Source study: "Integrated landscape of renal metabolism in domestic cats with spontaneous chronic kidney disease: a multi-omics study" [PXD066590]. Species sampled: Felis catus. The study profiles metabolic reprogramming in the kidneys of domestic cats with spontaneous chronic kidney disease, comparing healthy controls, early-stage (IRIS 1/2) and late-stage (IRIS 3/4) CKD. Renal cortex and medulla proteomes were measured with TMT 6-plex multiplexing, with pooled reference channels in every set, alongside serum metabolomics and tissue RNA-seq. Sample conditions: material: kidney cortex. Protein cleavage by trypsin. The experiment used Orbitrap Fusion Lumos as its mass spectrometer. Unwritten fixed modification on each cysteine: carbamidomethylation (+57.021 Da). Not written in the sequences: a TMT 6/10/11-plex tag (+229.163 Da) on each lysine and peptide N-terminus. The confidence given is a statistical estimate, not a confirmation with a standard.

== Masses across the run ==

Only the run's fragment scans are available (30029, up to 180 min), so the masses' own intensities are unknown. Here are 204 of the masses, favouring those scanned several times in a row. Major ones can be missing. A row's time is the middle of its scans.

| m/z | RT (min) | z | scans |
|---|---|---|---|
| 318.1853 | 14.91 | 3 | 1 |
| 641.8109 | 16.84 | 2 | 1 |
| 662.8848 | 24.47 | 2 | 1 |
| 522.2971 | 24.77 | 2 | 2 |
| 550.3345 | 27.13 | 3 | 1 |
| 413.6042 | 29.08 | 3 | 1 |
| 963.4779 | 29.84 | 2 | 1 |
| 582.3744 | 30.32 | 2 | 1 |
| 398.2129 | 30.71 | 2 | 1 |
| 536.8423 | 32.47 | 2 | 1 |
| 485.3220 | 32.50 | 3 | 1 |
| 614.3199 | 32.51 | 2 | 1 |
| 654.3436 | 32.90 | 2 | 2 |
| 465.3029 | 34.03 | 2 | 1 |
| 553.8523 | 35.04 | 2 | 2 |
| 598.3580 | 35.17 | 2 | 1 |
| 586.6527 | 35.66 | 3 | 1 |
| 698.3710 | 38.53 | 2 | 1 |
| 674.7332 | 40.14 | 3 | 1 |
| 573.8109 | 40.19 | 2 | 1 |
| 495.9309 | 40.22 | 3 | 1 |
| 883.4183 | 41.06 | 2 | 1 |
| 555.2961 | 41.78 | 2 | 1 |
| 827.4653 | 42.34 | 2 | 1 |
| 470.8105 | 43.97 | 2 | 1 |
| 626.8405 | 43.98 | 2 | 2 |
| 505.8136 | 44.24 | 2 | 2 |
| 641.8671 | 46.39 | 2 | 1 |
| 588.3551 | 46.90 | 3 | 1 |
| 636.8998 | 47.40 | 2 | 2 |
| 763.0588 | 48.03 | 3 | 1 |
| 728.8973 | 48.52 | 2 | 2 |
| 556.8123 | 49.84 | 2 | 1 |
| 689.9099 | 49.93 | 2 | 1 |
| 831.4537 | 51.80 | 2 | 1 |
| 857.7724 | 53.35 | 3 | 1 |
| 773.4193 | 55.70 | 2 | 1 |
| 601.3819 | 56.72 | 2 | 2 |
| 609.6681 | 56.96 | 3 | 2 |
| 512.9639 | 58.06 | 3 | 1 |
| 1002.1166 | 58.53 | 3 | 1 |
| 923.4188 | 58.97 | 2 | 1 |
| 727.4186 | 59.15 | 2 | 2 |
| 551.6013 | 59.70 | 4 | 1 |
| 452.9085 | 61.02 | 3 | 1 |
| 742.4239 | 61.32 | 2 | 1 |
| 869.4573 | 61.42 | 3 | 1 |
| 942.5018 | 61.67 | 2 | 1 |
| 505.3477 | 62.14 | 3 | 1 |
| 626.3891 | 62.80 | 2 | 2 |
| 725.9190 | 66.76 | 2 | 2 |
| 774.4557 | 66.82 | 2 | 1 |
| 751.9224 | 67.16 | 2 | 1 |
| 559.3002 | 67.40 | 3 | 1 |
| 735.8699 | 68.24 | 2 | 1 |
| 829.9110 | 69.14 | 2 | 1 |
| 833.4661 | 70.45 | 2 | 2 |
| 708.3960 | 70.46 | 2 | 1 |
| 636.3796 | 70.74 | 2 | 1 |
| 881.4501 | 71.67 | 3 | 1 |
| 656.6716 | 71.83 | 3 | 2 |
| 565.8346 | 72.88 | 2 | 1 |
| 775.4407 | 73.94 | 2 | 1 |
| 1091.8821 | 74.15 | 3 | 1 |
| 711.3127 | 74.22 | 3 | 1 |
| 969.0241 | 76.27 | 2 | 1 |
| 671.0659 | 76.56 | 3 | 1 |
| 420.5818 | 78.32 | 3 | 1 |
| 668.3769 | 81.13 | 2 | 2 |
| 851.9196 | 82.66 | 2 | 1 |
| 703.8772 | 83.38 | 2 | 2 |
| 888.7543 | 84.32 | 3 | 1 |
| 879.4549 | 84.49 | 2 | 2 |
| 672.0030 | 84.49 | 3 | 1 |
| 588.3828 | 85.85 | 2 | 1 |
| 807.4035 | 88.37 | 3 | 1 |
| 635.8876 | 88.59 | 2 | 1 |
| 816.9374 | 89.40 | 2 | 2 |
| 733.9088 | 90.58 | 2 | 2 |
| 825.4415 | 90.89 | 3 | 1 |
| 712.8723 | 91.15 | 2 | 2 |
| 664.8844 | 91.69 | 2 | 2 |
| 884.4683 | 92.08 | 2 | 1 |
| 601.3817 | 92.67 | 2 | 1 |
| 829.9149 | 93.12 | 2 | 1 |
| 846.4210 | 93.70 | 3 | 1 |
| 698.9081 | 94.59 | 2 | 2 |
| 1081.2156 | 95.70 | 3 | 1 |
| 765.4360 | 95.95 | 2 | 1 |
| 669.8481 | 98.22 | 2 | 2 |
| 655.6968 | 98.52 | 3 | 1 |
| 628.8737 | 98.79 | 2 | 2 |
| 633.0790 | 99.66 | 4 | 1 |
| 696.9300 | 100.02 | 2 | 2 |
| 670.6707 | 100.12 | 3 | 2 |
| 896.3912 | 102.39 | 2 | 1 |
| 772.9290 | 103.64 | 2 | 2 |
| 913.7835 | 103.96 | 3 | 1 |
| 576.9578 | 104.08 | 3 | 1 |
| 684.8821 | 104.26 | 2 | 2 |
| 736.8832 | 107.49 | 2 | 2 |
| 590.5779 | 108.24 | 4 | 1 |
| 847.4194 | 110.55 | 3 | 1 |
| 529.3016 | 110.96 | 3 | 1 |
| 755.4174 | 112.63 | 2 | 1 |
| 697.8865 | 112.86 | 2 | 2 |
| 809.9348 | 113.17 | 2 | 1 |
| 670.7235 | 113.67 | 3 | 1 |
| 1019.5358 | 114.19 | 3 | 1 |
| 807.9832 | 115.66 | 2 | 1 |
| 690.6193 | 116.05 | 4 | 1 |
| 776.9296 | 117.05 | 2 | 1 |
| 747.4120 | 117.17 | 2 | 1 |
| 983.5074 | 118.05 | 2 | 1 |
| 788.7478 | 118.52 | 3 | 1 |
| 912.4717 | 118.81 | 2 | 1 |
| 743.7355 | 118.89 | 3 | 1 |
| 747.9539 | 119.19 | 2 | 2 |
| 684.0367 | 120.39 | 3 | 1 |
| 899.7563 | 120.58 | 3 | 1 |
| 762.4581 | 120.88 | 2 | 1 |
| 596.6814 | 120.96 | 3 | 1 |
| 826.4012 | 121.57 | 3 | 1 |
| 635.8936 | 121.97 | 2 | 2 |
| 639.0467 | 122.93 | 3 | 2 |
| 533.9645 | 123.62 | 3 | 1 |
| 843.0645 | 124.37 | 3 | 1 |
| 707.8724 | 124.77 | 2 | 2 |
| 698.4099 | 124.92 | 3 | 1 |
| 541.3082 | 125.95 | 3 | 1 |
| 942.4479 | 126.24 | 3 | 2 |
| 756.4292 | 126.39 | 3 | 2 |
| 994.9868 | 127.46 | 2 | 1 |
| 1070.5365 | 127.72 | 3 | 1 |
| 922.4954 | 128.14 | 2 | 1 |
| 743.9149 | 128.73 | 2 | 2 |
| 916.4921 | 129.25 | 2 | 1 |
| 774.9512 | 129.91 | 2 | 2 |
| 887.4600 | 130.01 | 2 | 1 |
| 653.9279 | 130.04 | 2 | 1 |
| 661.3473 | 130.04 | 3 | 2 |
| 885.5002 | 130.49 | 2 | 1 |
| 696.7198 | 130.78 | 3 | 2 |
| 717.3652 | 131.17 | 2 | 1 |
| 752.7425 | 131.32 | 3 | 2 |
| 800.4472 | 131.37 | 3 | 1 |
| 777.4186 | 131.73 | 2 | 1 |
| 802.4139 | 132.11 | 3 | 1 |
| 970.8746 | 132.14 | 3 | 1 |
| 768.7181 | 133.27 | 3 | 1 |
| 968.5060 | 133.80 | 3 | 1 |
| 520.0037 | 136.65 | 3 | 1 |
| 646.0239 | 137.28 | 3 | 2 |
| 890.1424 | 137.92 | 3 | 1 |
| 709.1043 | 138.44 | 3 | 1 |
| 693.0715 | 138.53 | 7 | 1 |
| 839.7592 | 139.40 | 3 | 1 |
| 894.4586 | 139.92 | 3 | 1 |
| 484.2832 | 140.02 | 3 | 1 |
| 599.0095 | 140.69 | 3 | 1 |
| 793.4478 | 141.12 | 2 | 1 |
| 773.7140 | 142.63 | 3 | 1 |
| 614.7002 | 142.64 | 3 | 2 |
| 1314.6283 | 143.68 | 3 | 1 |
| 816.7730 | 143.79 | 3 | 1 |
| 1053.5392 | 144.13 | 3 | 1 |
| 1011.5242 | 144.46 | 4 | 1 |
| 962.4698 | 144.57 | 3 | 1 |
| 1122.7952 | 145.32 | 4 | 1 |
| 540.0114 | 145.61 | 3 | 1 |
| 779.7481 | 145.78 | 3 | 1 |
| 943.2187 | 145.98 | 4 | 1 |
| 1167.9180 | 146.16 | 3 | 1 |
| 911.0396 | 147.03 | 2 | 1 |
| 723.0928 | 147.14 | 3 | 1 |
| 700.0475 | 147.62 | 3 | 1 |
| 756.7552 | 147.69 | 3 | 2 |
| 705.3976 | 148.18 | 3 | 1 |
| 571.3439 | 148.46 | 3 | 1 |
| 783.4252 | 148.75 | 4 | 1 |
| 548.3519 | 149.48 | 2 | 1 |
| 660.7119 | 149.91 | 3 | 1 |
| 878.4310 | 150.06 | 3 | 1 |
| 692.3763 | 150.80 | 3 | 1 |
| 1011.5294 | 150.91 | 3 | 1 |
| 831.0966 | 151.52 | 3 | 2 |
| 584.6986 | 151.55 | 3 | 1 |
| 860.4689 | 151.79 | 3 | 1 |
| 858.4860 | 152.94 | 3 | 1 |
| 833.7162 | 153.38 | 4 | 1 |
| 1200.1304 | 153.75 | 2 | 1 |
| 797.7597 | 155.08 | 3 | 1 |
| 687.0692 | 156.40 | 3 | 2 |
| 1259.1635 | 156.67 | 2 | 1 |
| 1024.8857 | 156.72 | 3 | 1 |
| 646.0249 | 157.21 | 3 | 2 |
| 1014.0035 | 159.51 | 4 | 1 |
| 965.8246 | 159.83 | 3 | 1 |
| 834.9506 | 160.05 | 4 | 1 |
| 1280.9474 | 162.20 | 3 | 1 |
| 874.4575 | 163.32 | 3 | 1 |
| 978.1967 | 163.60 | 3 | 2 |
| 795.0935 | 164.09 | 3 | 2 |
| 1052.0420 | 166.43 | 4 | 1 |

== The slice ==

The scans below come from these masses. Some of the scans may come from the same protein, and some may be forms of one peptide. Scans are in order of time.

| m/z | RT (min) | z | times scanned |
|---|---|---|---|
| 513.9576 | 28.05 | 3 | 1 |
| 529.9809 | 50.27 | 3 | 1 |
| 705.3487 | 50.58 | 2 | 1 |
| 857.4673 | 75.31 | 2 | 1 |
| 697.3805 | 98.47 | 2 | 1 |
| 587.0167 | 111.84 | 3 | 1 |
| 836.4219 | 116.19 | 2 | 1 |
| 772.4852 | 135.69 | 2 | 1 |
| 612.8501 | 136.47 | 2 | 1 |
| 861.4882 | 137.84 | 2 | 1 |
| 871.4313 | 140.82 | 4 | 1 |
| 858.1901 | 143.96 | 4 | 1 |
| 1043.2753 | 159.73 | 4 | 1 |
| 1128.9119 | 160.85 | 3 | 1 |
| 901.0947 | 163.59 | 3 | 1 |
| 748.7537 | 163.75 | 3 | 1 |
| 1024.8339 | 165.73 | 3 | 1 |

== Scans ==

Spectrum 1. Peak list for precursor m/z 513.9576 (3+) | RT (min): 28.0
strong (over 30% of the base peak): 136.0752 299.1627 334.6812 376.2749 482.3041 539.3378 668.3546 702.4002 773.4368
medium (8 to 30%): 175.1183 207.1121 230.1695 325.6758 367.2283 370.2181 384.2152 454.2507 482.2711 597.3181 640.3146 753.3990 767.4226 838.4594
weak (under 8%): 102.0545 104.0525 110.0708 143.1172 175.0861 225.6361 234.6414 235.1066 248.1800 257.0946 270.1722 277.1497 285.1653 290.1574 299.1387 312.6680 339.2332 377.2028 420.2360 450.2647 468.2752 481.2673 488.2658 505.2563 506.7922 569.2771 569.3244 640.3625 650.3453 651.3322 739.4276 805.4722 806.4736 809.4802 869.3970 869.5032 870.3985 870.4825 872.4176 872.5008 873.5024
Likeliest peptide: HTEAVAYYK
Confidence: confident
Next best: none close
From: Small glutamine-rich tetratricopeptide repeat-containing protein alpha (SGTA, M3WN94)
Ion assignments: 102.05 immonium E, 110.07 immonium H, 136.08 immonium Y, 207.11 internal AY-CO, 225.64 b2-H2O++, 230.17 cleaved tag, 234.64 b2++, 235.11 internal AY, 270.17 y2++, 290.16 b3-H2O++, 299.16 b3++, 325.68 b4-H2O++, 334.68 b4++, 339.23 a1, 367.23 b1, 376.27 y1, 384.22 b5++, 450.26 b2-H2O, 468.28 b2, 539.34 y2, 569.32 a3, 597.32 b3, 640.36 a4, 650.35 b4-H2O, 668.35 b4, 702.40 y3, 739.43 a5, 767.42 b5, 773.44 y4, 838.46 b6, 872.50 y5

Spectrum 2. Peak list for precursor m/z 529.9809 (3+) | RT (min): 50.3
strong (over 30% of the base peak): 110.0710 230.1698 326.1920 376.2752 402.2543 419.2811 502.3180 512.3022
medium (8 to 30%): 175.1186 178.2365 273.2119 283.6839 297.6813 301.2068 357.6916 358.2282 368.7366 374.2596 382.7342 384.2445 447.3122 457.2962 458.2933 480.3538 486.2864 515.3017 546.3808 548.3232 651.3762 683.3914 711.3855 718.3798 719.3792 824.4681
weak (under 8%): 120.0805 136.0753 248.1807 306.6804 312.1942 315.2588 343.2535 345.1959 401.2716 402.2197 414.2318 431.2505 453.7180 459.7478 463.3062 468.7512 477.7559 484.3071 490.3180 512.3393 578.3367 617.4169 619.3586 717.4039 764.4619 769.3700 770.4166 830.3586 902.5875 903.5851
Likeliest peptide: INHGILYGDK
Confidence: confident
Next best: none close
From: Sushi domain-containing protein (CFHR5, A0ABI7W737)
Ion assignments: 110.07 immonium H, 136.08 immonium Y, 230.17 cleaved tag, 297.68 b3++, 315.26 a1, 326.19 b4++, 343.25 b1, 376.28 y1, 382.73 b5++, 457.30 b2, 548.32 y3, 651.38 b4, 711.39 y4, 764.46 b5, 824.47 y5

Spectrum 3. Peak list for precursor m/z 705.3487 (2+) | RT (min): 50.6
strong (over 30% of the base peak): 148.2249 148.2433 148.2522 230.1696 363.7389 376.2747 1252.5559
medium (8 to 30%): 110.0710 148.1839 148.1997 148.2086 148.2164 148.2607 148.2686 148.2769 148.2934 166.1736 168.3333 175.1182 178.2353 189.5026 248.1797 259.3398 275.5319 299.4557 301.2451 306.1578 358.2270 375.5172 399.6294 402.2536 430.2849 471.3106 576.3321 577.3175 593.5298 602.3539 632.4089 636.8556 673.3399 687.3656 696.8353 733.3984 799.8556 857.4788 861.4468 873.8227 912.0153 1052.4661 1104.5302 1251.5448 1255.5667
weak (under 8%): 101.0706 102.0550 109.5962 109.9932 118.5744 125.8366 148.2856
Likeliest peptide: QLMMQNEMR
Confidence: confident
Next best: none close
From: Plasminogen receptor with a C-terminal lysine (PLGRKT, A0ABI7WPC7)
Ion assignments: 101.07 immonium Q, 102.06 immonium E, 175.12 y1, 230.17 cleaved tag, 306.16 y2, 358.23 b1, 471.31 b2, 602.35 b3, 696.84 parent-NH3++, 733.40 b4, 861.45 b5, 1052.47 y8, 1104.53 b7

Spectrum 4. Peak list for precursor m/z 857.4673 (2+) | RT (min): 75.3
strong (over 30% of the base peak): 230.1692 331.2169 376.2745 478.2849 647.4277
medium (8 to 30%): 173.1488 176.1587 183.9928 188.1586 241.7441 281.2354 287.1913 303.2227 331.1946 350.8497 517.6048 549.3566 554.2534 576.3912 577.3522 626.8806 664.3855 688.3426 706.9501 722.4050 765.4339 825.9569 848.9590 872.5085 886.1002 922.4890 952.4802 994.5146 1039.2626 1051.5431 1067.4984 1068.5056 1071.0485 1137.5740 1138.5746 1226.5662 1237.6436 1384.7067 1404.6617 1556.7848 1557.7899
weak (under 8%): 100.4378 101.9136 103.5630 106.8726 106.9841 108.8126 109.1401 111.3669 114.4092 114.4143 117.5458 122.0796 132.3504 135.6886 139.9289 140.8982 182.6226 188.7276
Likeliest peptide: TFVSGACDASIK
Confidence: confident
Next best: none close
From: G protein subunit beta 2 (GNB2, A0ABI7W8Z7)
Ion assignments: 230.17 cleaved tag, 303.22 a1, 331.22 b1, 376.27 y1, 478.28 b2, 549.36 a3, 576.39 y3, 577.35 b3, 647.43 y4, 664.39 b4, 922.49 y6, 952.48 b7, 1067.50 b8, 1068.51 b8 13C, 1137.57 y9

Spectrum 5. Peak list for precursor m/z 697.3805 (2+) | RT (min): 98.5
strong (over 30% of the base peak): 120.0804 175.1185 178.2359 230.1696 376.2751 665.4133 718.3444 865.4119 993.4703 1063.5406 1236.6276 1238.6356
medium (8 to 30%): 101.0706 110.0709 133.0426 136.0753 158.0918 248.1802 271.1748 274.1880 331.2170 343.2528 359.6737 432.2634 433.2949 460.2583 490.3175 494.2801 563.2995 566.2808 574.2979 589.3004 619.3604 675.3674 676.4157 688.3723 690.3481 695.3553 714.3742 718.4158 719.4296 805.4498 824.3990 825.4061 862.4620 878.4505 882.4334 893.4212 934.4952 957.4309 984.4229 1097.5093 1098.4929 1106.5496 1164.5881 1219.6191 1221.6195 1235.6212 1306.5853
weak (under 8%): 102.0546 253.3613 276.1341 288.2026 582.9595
Likeliest peptide: TEEEFQLLR
Confidence: confident
Next best: none close
From: NLR family member X1 (NLRX1, A0ABI7XRU9)
Ion assignments: 101.07 immonium Q, 102.05 immonium E, 120.08 immonium F, 158.09 y1-NH3, 175.12 y1, 230.17 cleaved tag, 271.17 y2-NH3, 288.20 y2, 331.22 b1, 432.26 a2, 460.26 b2, 589.30 b3, 676.42 y5, 688.37 parent-H2O++, 690.35 a4, 718.34 b4, 805.45 y6, 865.41 b5, 934.50 y7, 993.47 b6, 1063.54 y8, 1106.55 b7
Probably co-isolated: TYSNECLLCVENK (3+), giving 376.28 y1, 490.32 y2, 494.28 b2, 619.36 y3, 695.36 b4, 824.40 b5, 984.42 b6, 1097.51 b7

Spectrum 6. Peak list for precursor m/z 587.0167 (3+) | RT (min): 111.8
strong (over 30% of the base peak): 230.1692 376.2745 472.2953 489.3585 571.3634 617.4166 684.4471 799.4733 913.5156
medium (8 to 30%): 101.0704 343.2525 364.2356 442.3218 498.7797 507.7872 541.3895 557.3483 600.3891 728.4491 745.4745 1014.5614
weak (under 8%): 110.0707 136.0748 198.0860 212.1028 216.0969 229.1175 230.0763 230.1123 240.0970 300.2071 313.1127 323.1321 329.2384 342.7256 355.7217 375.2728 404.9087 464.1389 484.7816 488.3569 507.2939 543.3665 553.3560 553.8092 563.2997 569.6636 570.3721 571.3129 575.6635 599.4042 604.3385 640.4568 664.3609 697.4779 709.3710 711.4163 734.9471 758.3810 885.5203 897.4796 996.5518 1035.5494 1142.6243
Likeliest peptide: IEVLDNTQQLK
Confidence: confident
Next best: none close
From: phenylalanine 4-monooxygenase (PAH, A0ABI7Y1B0)
Ion assignments: 101.07 immonium Q, 198.09 internal NT-H2O, 212.10 internal TQ-H2O, 216.10 internal NT, 229.12 internal EV, 230.08 internal DN, 230.11 internal TQ, 230.17 cleaved tag, 343.25 b1, 376.27 y1, 472.30 b2, 489.36 y2, 543.37 a3, 553.36 b3-H2O, 571.36 b3, 599.40 y3-H2O, 600.39 y3-NH3, 617.42 y3, 684.45 b4, 728.45 y4-NH3, 745.47 y4, 799.47 b5, 885.52 a6, 913.52 b6, 996.55 b7-H2O, 1014.56 b7, 1142.62 b8

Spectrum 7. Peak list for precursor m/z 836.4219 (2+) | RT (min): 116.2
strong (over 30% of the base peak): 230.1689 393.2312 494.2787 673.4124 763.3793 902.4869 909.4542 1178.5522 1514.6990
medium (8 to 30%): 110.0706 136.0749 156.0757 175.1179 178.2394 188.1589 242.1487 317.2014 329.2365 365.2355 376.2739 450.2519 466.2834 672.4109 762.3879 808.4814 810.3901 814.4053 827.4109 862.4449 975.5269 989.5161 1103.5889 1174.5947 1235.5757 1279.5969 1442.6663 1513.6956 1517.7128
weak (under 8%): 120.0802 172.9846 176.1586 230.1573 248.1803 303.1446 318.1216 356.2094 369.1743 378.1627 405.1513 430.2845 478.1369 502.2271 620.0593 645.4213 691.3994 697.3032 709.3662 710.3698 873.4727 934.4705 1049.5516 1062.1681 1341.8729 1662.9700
Likeliest peptide: YTPGDVLQFSCR
Confidence: confident
Next best: none close
From: Sushi domain-containing protein (CFHR5, A0ABI7W737)
Ion assignments: 120.08 immonium F, 136.07 immonium Y, 175.12 y1, 230.17 cleaved tag, 242.15 internal LQ, 318.12 y2-NH3, 365.24 a1, 369.17 internal PGDV, 393.23 b1, 405.15 y3-NH3, 466.28 a2, 494.28 b2, 697.30 y5, 763.38 b5, 810.39 y6, 827.41 parent-H2O++, 862.44 b6, 909.45 y7, 975.53 b7, 1103.59 b8, 1178.55 y10, 1279.60 y11

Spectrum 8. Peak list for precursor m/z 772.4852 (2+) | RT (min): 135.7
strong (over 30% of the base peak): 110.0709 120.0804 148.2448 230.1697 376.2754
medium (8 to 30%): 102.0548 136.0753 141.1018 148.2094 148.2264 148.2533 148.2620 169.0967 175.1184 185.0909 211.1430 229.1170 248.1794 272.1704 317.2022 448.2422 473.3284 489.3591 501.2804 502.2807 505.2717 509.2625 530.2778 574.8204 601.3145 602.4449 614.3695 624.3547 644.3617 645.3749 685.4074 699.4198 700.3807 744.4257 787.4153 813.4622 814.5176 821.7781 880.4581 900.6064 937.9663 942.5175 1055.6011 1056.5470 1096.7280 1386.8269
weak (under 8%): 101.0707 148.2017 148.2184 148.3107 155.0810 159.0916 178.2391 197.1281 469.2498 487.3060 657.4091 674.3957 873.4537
Likeliest peptide: SMPVLANIIK
Confidence: confident
Next best: none close
From: phenylalanine 4-monooxygenase (PAH, A0ABI7Y1B0)
Ion assignments: 230.17 cleaved tag, 317.20 b1, 376.28 y1, 448.24 b2, 489.36 y2, 602.44 y3, 644.36 b4, 900.61 y6, 1055.60 b8, 1096.73 y8

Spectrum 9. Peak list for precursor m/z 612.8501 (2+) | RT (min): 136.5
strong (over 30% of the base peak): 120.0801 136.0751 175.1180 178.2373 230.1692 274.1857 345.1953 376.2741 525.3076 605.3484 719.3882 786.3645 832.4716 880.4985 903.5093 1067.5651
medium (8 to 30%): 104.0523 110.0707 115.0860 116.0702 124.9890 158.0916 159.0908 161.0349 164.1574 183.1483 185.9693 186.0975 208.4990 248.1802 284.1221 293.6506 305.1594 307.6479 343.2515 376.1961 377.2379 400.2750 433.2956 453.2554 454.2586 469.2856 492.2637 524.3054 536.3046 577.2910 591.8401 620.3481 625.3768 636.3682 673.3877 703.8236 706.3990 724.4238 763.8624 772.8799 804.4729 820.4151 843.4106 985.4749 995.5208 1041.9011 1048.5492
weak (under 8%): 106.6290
Likeliest peptide: DFLGGLAFR
Confidence: confident
Next best: none close
From: phenylalanine 4-monooxygenase (PAH, A0ABI7Y1B0)
Ion assignments: 120.08 immonium F, 158.09 y1-NH3, 175.12 y1, 230.17 cleaved tag, 305.16 y2-NH3, 345.20 b1, 376.20 y3-NH3, 492.26 b2, 605.35 b3, 620.35 y6, 719.39 b5, 804.47 a6, 832.47 b6, 880.50 y8, 903.51 b7

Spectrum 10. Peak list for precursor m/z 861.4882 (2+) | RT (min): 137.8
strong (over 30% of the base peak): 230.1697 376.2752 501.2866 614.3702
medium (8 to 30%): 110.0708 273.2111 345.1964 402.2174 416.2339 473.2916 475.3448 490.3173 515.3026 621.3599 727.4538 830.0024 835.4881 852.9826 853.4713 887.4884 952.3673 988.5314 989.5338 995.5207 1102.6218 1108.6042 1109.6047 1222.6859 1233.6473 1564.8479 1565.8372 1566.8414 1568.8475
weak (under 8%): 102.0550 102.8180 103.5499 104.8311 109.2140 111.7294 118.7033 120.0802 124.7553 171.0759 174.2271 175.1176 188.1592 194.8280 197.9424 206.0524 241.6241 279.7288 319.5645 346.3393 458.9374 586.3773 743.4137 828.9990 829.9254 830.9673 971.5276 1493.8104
Likeliest peptide: DGVILCTLMNK
Confidence: confident
Next best: none close
From: Calponin (CNN2, A0ABI8A900)
Ion assignments: 230.17 cleaved tag, 345.20 b1, 376.28 y1, 402.22 b2, 473.29 a3, 490.32 y2, 501.29 b3, 586.38 a4, 614.37 b4, 621.36 y3, 727.45 b5, 835.49 y5, 887.49 b6, 988.53 b7, 989.53 b7 13C, 995.52 y6, 1108.60 y7

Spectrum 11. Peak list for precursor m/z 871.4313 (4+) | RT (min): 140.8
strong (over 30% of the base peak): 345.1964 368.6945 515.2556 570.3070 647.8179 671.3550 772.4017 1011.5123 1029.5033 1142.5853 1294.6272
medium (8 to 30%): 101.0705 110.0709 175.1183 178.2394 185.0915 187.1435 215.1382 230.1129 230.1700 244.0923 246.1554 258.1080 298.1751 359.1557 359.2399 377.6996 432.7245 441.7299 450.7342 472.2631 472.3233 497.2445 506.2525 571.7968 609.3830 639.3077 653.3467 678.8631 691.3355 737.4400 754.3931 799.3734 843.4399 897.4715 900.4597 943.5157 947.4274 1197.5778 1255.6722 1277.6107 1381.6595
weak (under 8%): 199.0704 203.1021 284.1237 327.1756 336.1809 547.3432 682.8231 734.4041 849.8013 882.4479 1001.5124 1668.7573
Likeliest peptide: no reliable match
Part of the spectrum fits: DPQTTQELLTTLQDASESPGENCQHLLAR (4+), giving 175.12 y1, 246.16 y2, 359.24 y3, 472.32 y4, 570.31 b3, 609.38 y5, 671.36 b4, 737.44 y6, 772.40 b5, 897.47 y7, 900.46 b6, 1011.51 y8, 1029.50 b7, 1142.59 b8, 1197.58 y10, 1255.67 b9, 1294.63 y11, 1381.66 y12

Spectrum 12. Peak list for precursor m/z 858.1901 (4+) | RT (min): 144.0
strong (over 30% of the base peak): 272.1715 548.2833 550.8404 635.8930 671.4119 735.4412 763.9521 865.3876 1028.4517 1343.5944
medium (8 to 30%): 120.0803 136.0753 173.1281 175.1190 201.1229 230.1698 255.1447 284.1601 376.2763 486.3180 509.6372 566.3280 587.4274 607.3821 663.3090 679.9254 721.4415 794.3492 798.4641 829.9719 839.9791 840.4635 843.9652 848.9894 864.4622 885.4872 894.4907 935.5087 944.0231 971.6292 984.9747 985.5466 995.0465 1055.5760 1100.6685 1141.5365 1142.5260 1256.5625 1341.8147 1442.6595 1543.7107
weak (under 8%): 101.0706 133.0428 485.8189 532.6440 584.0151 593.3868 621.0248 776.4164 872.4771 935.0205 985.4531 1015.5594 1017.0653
Likeliest peptide: KVAVDELGAQGCTVTVSDLYAMDFEPR
Confidence: confident
Next best: none close
From: N-ribosyldihydronicotinamide:quinone dehydrogenase 2 (NQO2, A0ABI7XSZ0)
Ion assignments: 101.07 immonium Q, 120.08 immonium F, 133.04 immonium C(cam), 136.08 immonium Y, 173.13 internal TV-CO, 175.12 y1, 201.12 internal TV, 230.17 cleaved tag, 255.14 y2-NH3, 272.17 y2, 486.32 b5++, 548.28 y4, 550.84 b6++, 587.43 b1, 607.38 b7++, 635.89 b8++, 663.31 y5, 671.41 b9++, 735.44 b10++, 763.95 b11++, 794.35 y6, 843.97 b12++, 865.39 y7, 885.49 b13-H2O++, 894.49 b13++, 935.02 b14-H2O++, 935.51 b14-NH3++, 944.02 b14++, 971.63 b5, 985.55 b15-H2O++, 1028.45 y8, 1100.67 b6, 1141.54 y9, 1256.56 y10, 1341.81 b9, 1343.59 y11, 1442.66 y12, 1543.71 y13

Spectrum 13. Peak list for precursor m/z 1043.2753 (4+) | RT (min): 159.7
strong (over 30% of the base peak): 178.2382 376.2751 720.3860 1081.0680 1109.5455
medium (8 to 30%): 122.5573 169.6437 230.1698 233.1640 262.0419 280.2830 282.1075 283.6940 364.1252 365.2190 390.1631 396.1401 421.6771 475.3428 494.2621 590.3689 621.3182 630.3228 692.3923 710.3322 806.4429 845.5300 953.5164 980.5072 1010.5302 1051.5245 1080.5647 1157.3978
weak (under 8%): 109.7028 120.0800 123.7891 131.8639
Likeliest peptide: NYNVPYEPDSVVMAEAPPGIETDLIDVGFTDDVK at M+2
Confidence: probable
Next best: none close
From: IST1 homolog (IST1, A0ABI7WBL2)
Ion assignments: 120.08 immonium F, 230.17 cleaved tag, 365.22 internal PPGI, 376.28 y1, 390.16 internal PYE, 475.34 y2, 494.26 internal PPGIE, 590.37 y3, 621.32 b3, 692.39 a4, 720.39 b4, 806.44 y5, 953.52 y6, 980.51 b6, 1010.53 y7, 1080.56 y18++, 1081.07 y18++ 13C, 1109.55 b7

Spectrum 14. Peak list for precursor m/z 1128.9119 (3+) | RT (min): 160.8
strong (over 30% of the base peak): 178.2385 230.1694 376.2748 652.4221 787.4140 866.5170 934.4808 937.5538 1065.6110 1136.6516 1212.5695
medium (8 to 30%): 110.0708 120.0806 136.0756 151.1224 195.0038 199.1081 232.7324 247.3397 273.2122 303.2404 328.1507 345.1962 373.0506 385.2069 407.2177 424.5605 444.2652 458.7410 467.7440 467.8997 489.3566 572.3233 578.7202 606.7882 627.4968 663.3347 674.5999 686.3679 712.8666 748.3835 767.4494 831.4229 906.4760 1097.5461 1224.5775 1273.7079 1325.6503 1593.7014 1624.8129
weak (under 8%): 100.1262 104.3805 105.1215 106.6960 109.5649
Likeliest peptide: DVQNTFYDIVAEVGAMEHAQAVDYIK
Confidence: confident
Next best: none close
From: NADPH--cytochrome P450 reductase (POR, A0ABI7WFQ3)
Ion assignments: 110.07 immonium H, 120.08 immonium F, 136.08 immonium Y, 230.17 cleaved tag, 345.20 b1, 376.27 y1, 444.27 b2, 489.36 y2, 572.32 b3, 652.42 y3, 686.37 b4, 767.45 y4, 787.41 b5, 831.42 y13++, 866.52 y5, 934.48 b6, 937.55 y6, 1065.61 y7, 1097.55 b7, 1136.65 y8, 1212.57 b8, 1224.58 b20++, 1273.71 y9, 1325.65 b9, 1624.81 b12

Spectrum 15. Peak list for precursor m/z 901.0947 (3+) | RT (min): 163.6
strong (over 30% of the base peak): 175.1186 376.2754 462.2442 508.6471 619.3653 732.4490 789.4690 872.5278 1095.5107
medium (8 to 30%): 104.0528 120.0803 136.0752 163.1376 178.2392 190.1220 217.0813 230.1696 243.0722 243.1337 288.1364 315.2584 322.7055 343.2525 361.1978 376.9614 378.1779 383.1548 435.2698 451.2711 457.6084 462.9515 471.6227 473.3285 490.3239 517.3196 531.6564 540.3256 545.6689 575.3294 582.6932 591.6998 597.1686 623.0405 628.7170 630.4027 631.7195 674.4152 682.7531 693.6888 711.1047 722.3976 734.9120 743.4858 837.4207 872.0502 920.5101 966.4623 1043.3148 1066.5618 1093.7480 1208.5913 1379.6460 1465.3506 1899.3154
Likeliest peptide: IFELGMGDDDGNLEEDFITWR
Confidence: confident
Next best: none close
From: NADPH--cytochrome P450 reductase (POR, A0ABI7WFQ3)
Ion assignments: 104.05 immonium M, 120.08 immonium F, 175.12 y1, 230.17 cleaved tag, 315.26 a1, 343.25 b1, 361.20 y2, 462.24 y3, 490.32 b2, 575.33 y4, 619.37 b3, 722.40 y5, 732.45 b4, 789.47 b5, 837.42 y6, 920.51 b6, 966.46 y7, 1095.51 y8, 1208.59 y9

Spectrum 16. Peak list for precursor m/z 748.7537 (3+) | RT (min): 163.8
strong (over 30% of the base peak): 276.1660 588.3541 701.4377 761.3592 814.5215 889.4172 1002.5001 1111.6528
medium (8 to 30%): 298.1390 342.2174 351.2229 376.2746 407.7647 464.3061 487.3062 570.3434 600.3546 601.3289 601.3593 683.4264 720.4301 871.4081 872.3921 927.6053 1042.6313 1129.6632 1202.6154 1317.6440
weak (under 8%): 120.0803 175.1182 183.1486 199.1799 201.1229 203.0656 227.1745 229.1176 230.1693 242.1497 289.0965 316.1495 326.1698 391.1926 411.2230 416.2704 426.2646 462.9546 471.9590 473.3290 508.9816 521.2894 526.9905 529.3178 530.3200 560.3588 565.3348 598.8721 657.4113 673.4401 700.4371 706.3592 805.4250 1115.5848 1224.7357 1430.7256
Likeliest peptide: SVATLILDSLIQCPIDTR
Confidence: confident
Next best: none close
From: Actin related protein 10 (ACTR10, A0ABI7XXD6)
Ion assignments: 175.12 y1, 199.18 internal LI-CO, 201.12 internal SL, 203.07 internal DS, 227.17 internal LI, 229.12 internal LD, 230.17 cleaved tag, 242.15 internal IQ, 276.17 y2, 289.10 internal QC, 298.14 internal LDS-H2O, 316.15 internal LDS, 326.17 internal PID, 391.19 y3, 416.27 b2, 487.31 b3, 560.36 a4, 570.34 b4-H2O, 588.35 b4, 601.33 y5, 673.44 a5, 683.43 b5-H2O, 701.44 b5, 761.36 y6, 814.52 b6, 871.41 y7-H2O, 872.39 y7-NH3, 889.42 y7, 927.61 b7, 1002.50 y8, 1042.63 b8, 1111.65 b9-H2O, 1115.58 y9, 1129.66 b9, 1202.62 y10, 1224.74 b10-H2O, 1317.64 y11, 1430.73 y12

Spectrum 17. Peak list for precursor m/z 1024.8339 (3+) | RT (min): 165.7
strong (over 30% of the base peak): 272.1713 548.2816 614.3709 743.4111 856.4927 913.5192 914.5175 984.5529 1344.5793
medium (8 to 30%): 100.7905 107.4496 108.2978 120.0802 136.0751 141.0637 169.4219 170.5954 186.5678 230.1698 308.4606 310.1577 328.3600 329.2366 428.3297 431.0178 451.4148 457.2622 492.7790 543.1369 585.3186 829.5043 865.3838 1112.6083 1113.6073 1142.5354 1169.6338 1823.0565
Against scan 12, the neutral mass is about 357.25 Da lighter. The peaks in common include that scan's y2, y4 and y7. Shifted by that mass: that scan's b5 to 614.37 (b4 here), b6 to 743.41 (b5 here), b9 to 984.55 (b8 here).
Likeliest peptide: VAVDELGAQGCTVTVSDLYAMDFEPR
Confidence: probable
Next best: none close
From: N-ribosyldihydronicotinamide:quinone dehydrogenase 2 (NQO2, A0ABI7XSZ0)
Ion assignments: 120.08 immonium F, 136.08 immonium Y, 230.17 cleaved tag, 272.17 y2, 329.24 b1, 548.28 y4, 614.37 b4, 743.41 b5, 856.49 b6, 865.38 y7, 913.52 b7, 914.52 b7 13C, 984.55 b8, 1112.61 b9, 1113.61 b9 13C, 1169.63 b10

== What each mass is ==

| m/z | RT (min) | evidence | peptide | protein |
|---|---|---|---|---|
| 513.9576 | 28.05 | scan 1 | HTEAVAYYK | SGTA |
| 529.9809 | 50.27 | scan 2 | INHGILYGDK | CFHR5 |
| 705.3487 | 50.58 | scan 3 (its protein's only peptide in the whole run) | QLMMQNEMR | PLGRKT (rests on one peptide) |
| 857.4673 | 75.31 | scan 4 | TFVSGACDASIK | GNB2 |
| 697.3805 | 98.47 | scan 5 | TEEEFQLLR | NLRX1 |
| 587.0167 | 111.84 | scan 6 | IEVLDNTQQLK | PAH |
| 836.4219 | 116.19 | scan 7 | YTPGDVLQFSCR | CFHR5 |
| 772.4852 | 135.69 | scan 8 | SMPVLANIIK | PAH |
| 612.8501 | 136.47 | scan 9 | DFLGGLAFR | PAH |
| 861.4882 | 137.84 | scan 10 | DGVILCTLMNK | CNN2 |
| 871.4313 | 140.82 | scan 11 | unknown | - |
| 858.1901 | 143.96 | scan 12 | KVAVDELGAQGCTVTVSDLYAMDFEPR | NQO2 |
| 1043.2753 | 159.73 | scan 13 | NYNVPYEPDSVVMAEAPPGIETDLIDVGFTDDVK at M+2 | IST1 |
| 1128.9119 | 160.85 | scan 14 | DVQNTFYDIVAEVGAMEHAQAVDYIK | POR |
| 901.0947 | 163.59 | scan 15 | IFELGMGDDDGNLEEDFITWR | POR |
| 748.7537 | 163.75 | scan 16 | SVATLILDSLIQCPIDTR | ACTR10 |
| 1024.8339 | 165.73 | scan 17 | VAVDELGAQGCTVTVSDLYAMDFEPR | NQO2 |

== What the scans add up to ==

- Scans 2 and 7: 2 peptides of Sushi domain-containing protein (CFHR5, A0ABI7W737). These scans cover residues 28-37 and 165-176 of its 569 residues.
- Scans 6, 8 and 9: 3 peptides of phenylalanine 4-monooxygenase (PAH, A0ABI7Y1B0). These scans cover residues 94-103, 260-268 and 428-438 of its 459 residues.
- Scans 12 and 17: 2 peptides of N-ribosyldihydronicotinamide:quinone dehydrogenase 2 (NQO2, A0ABI7XSZ0). These scans cover residues 24-50 of its 231 residues.
- Scans 14 and 15: 2 peptides of NADPH--cytochrome P450 reductase (POR, A0ABI7WFQ3). These scans cover residues 267-287 and 706-731 of its 745 residues.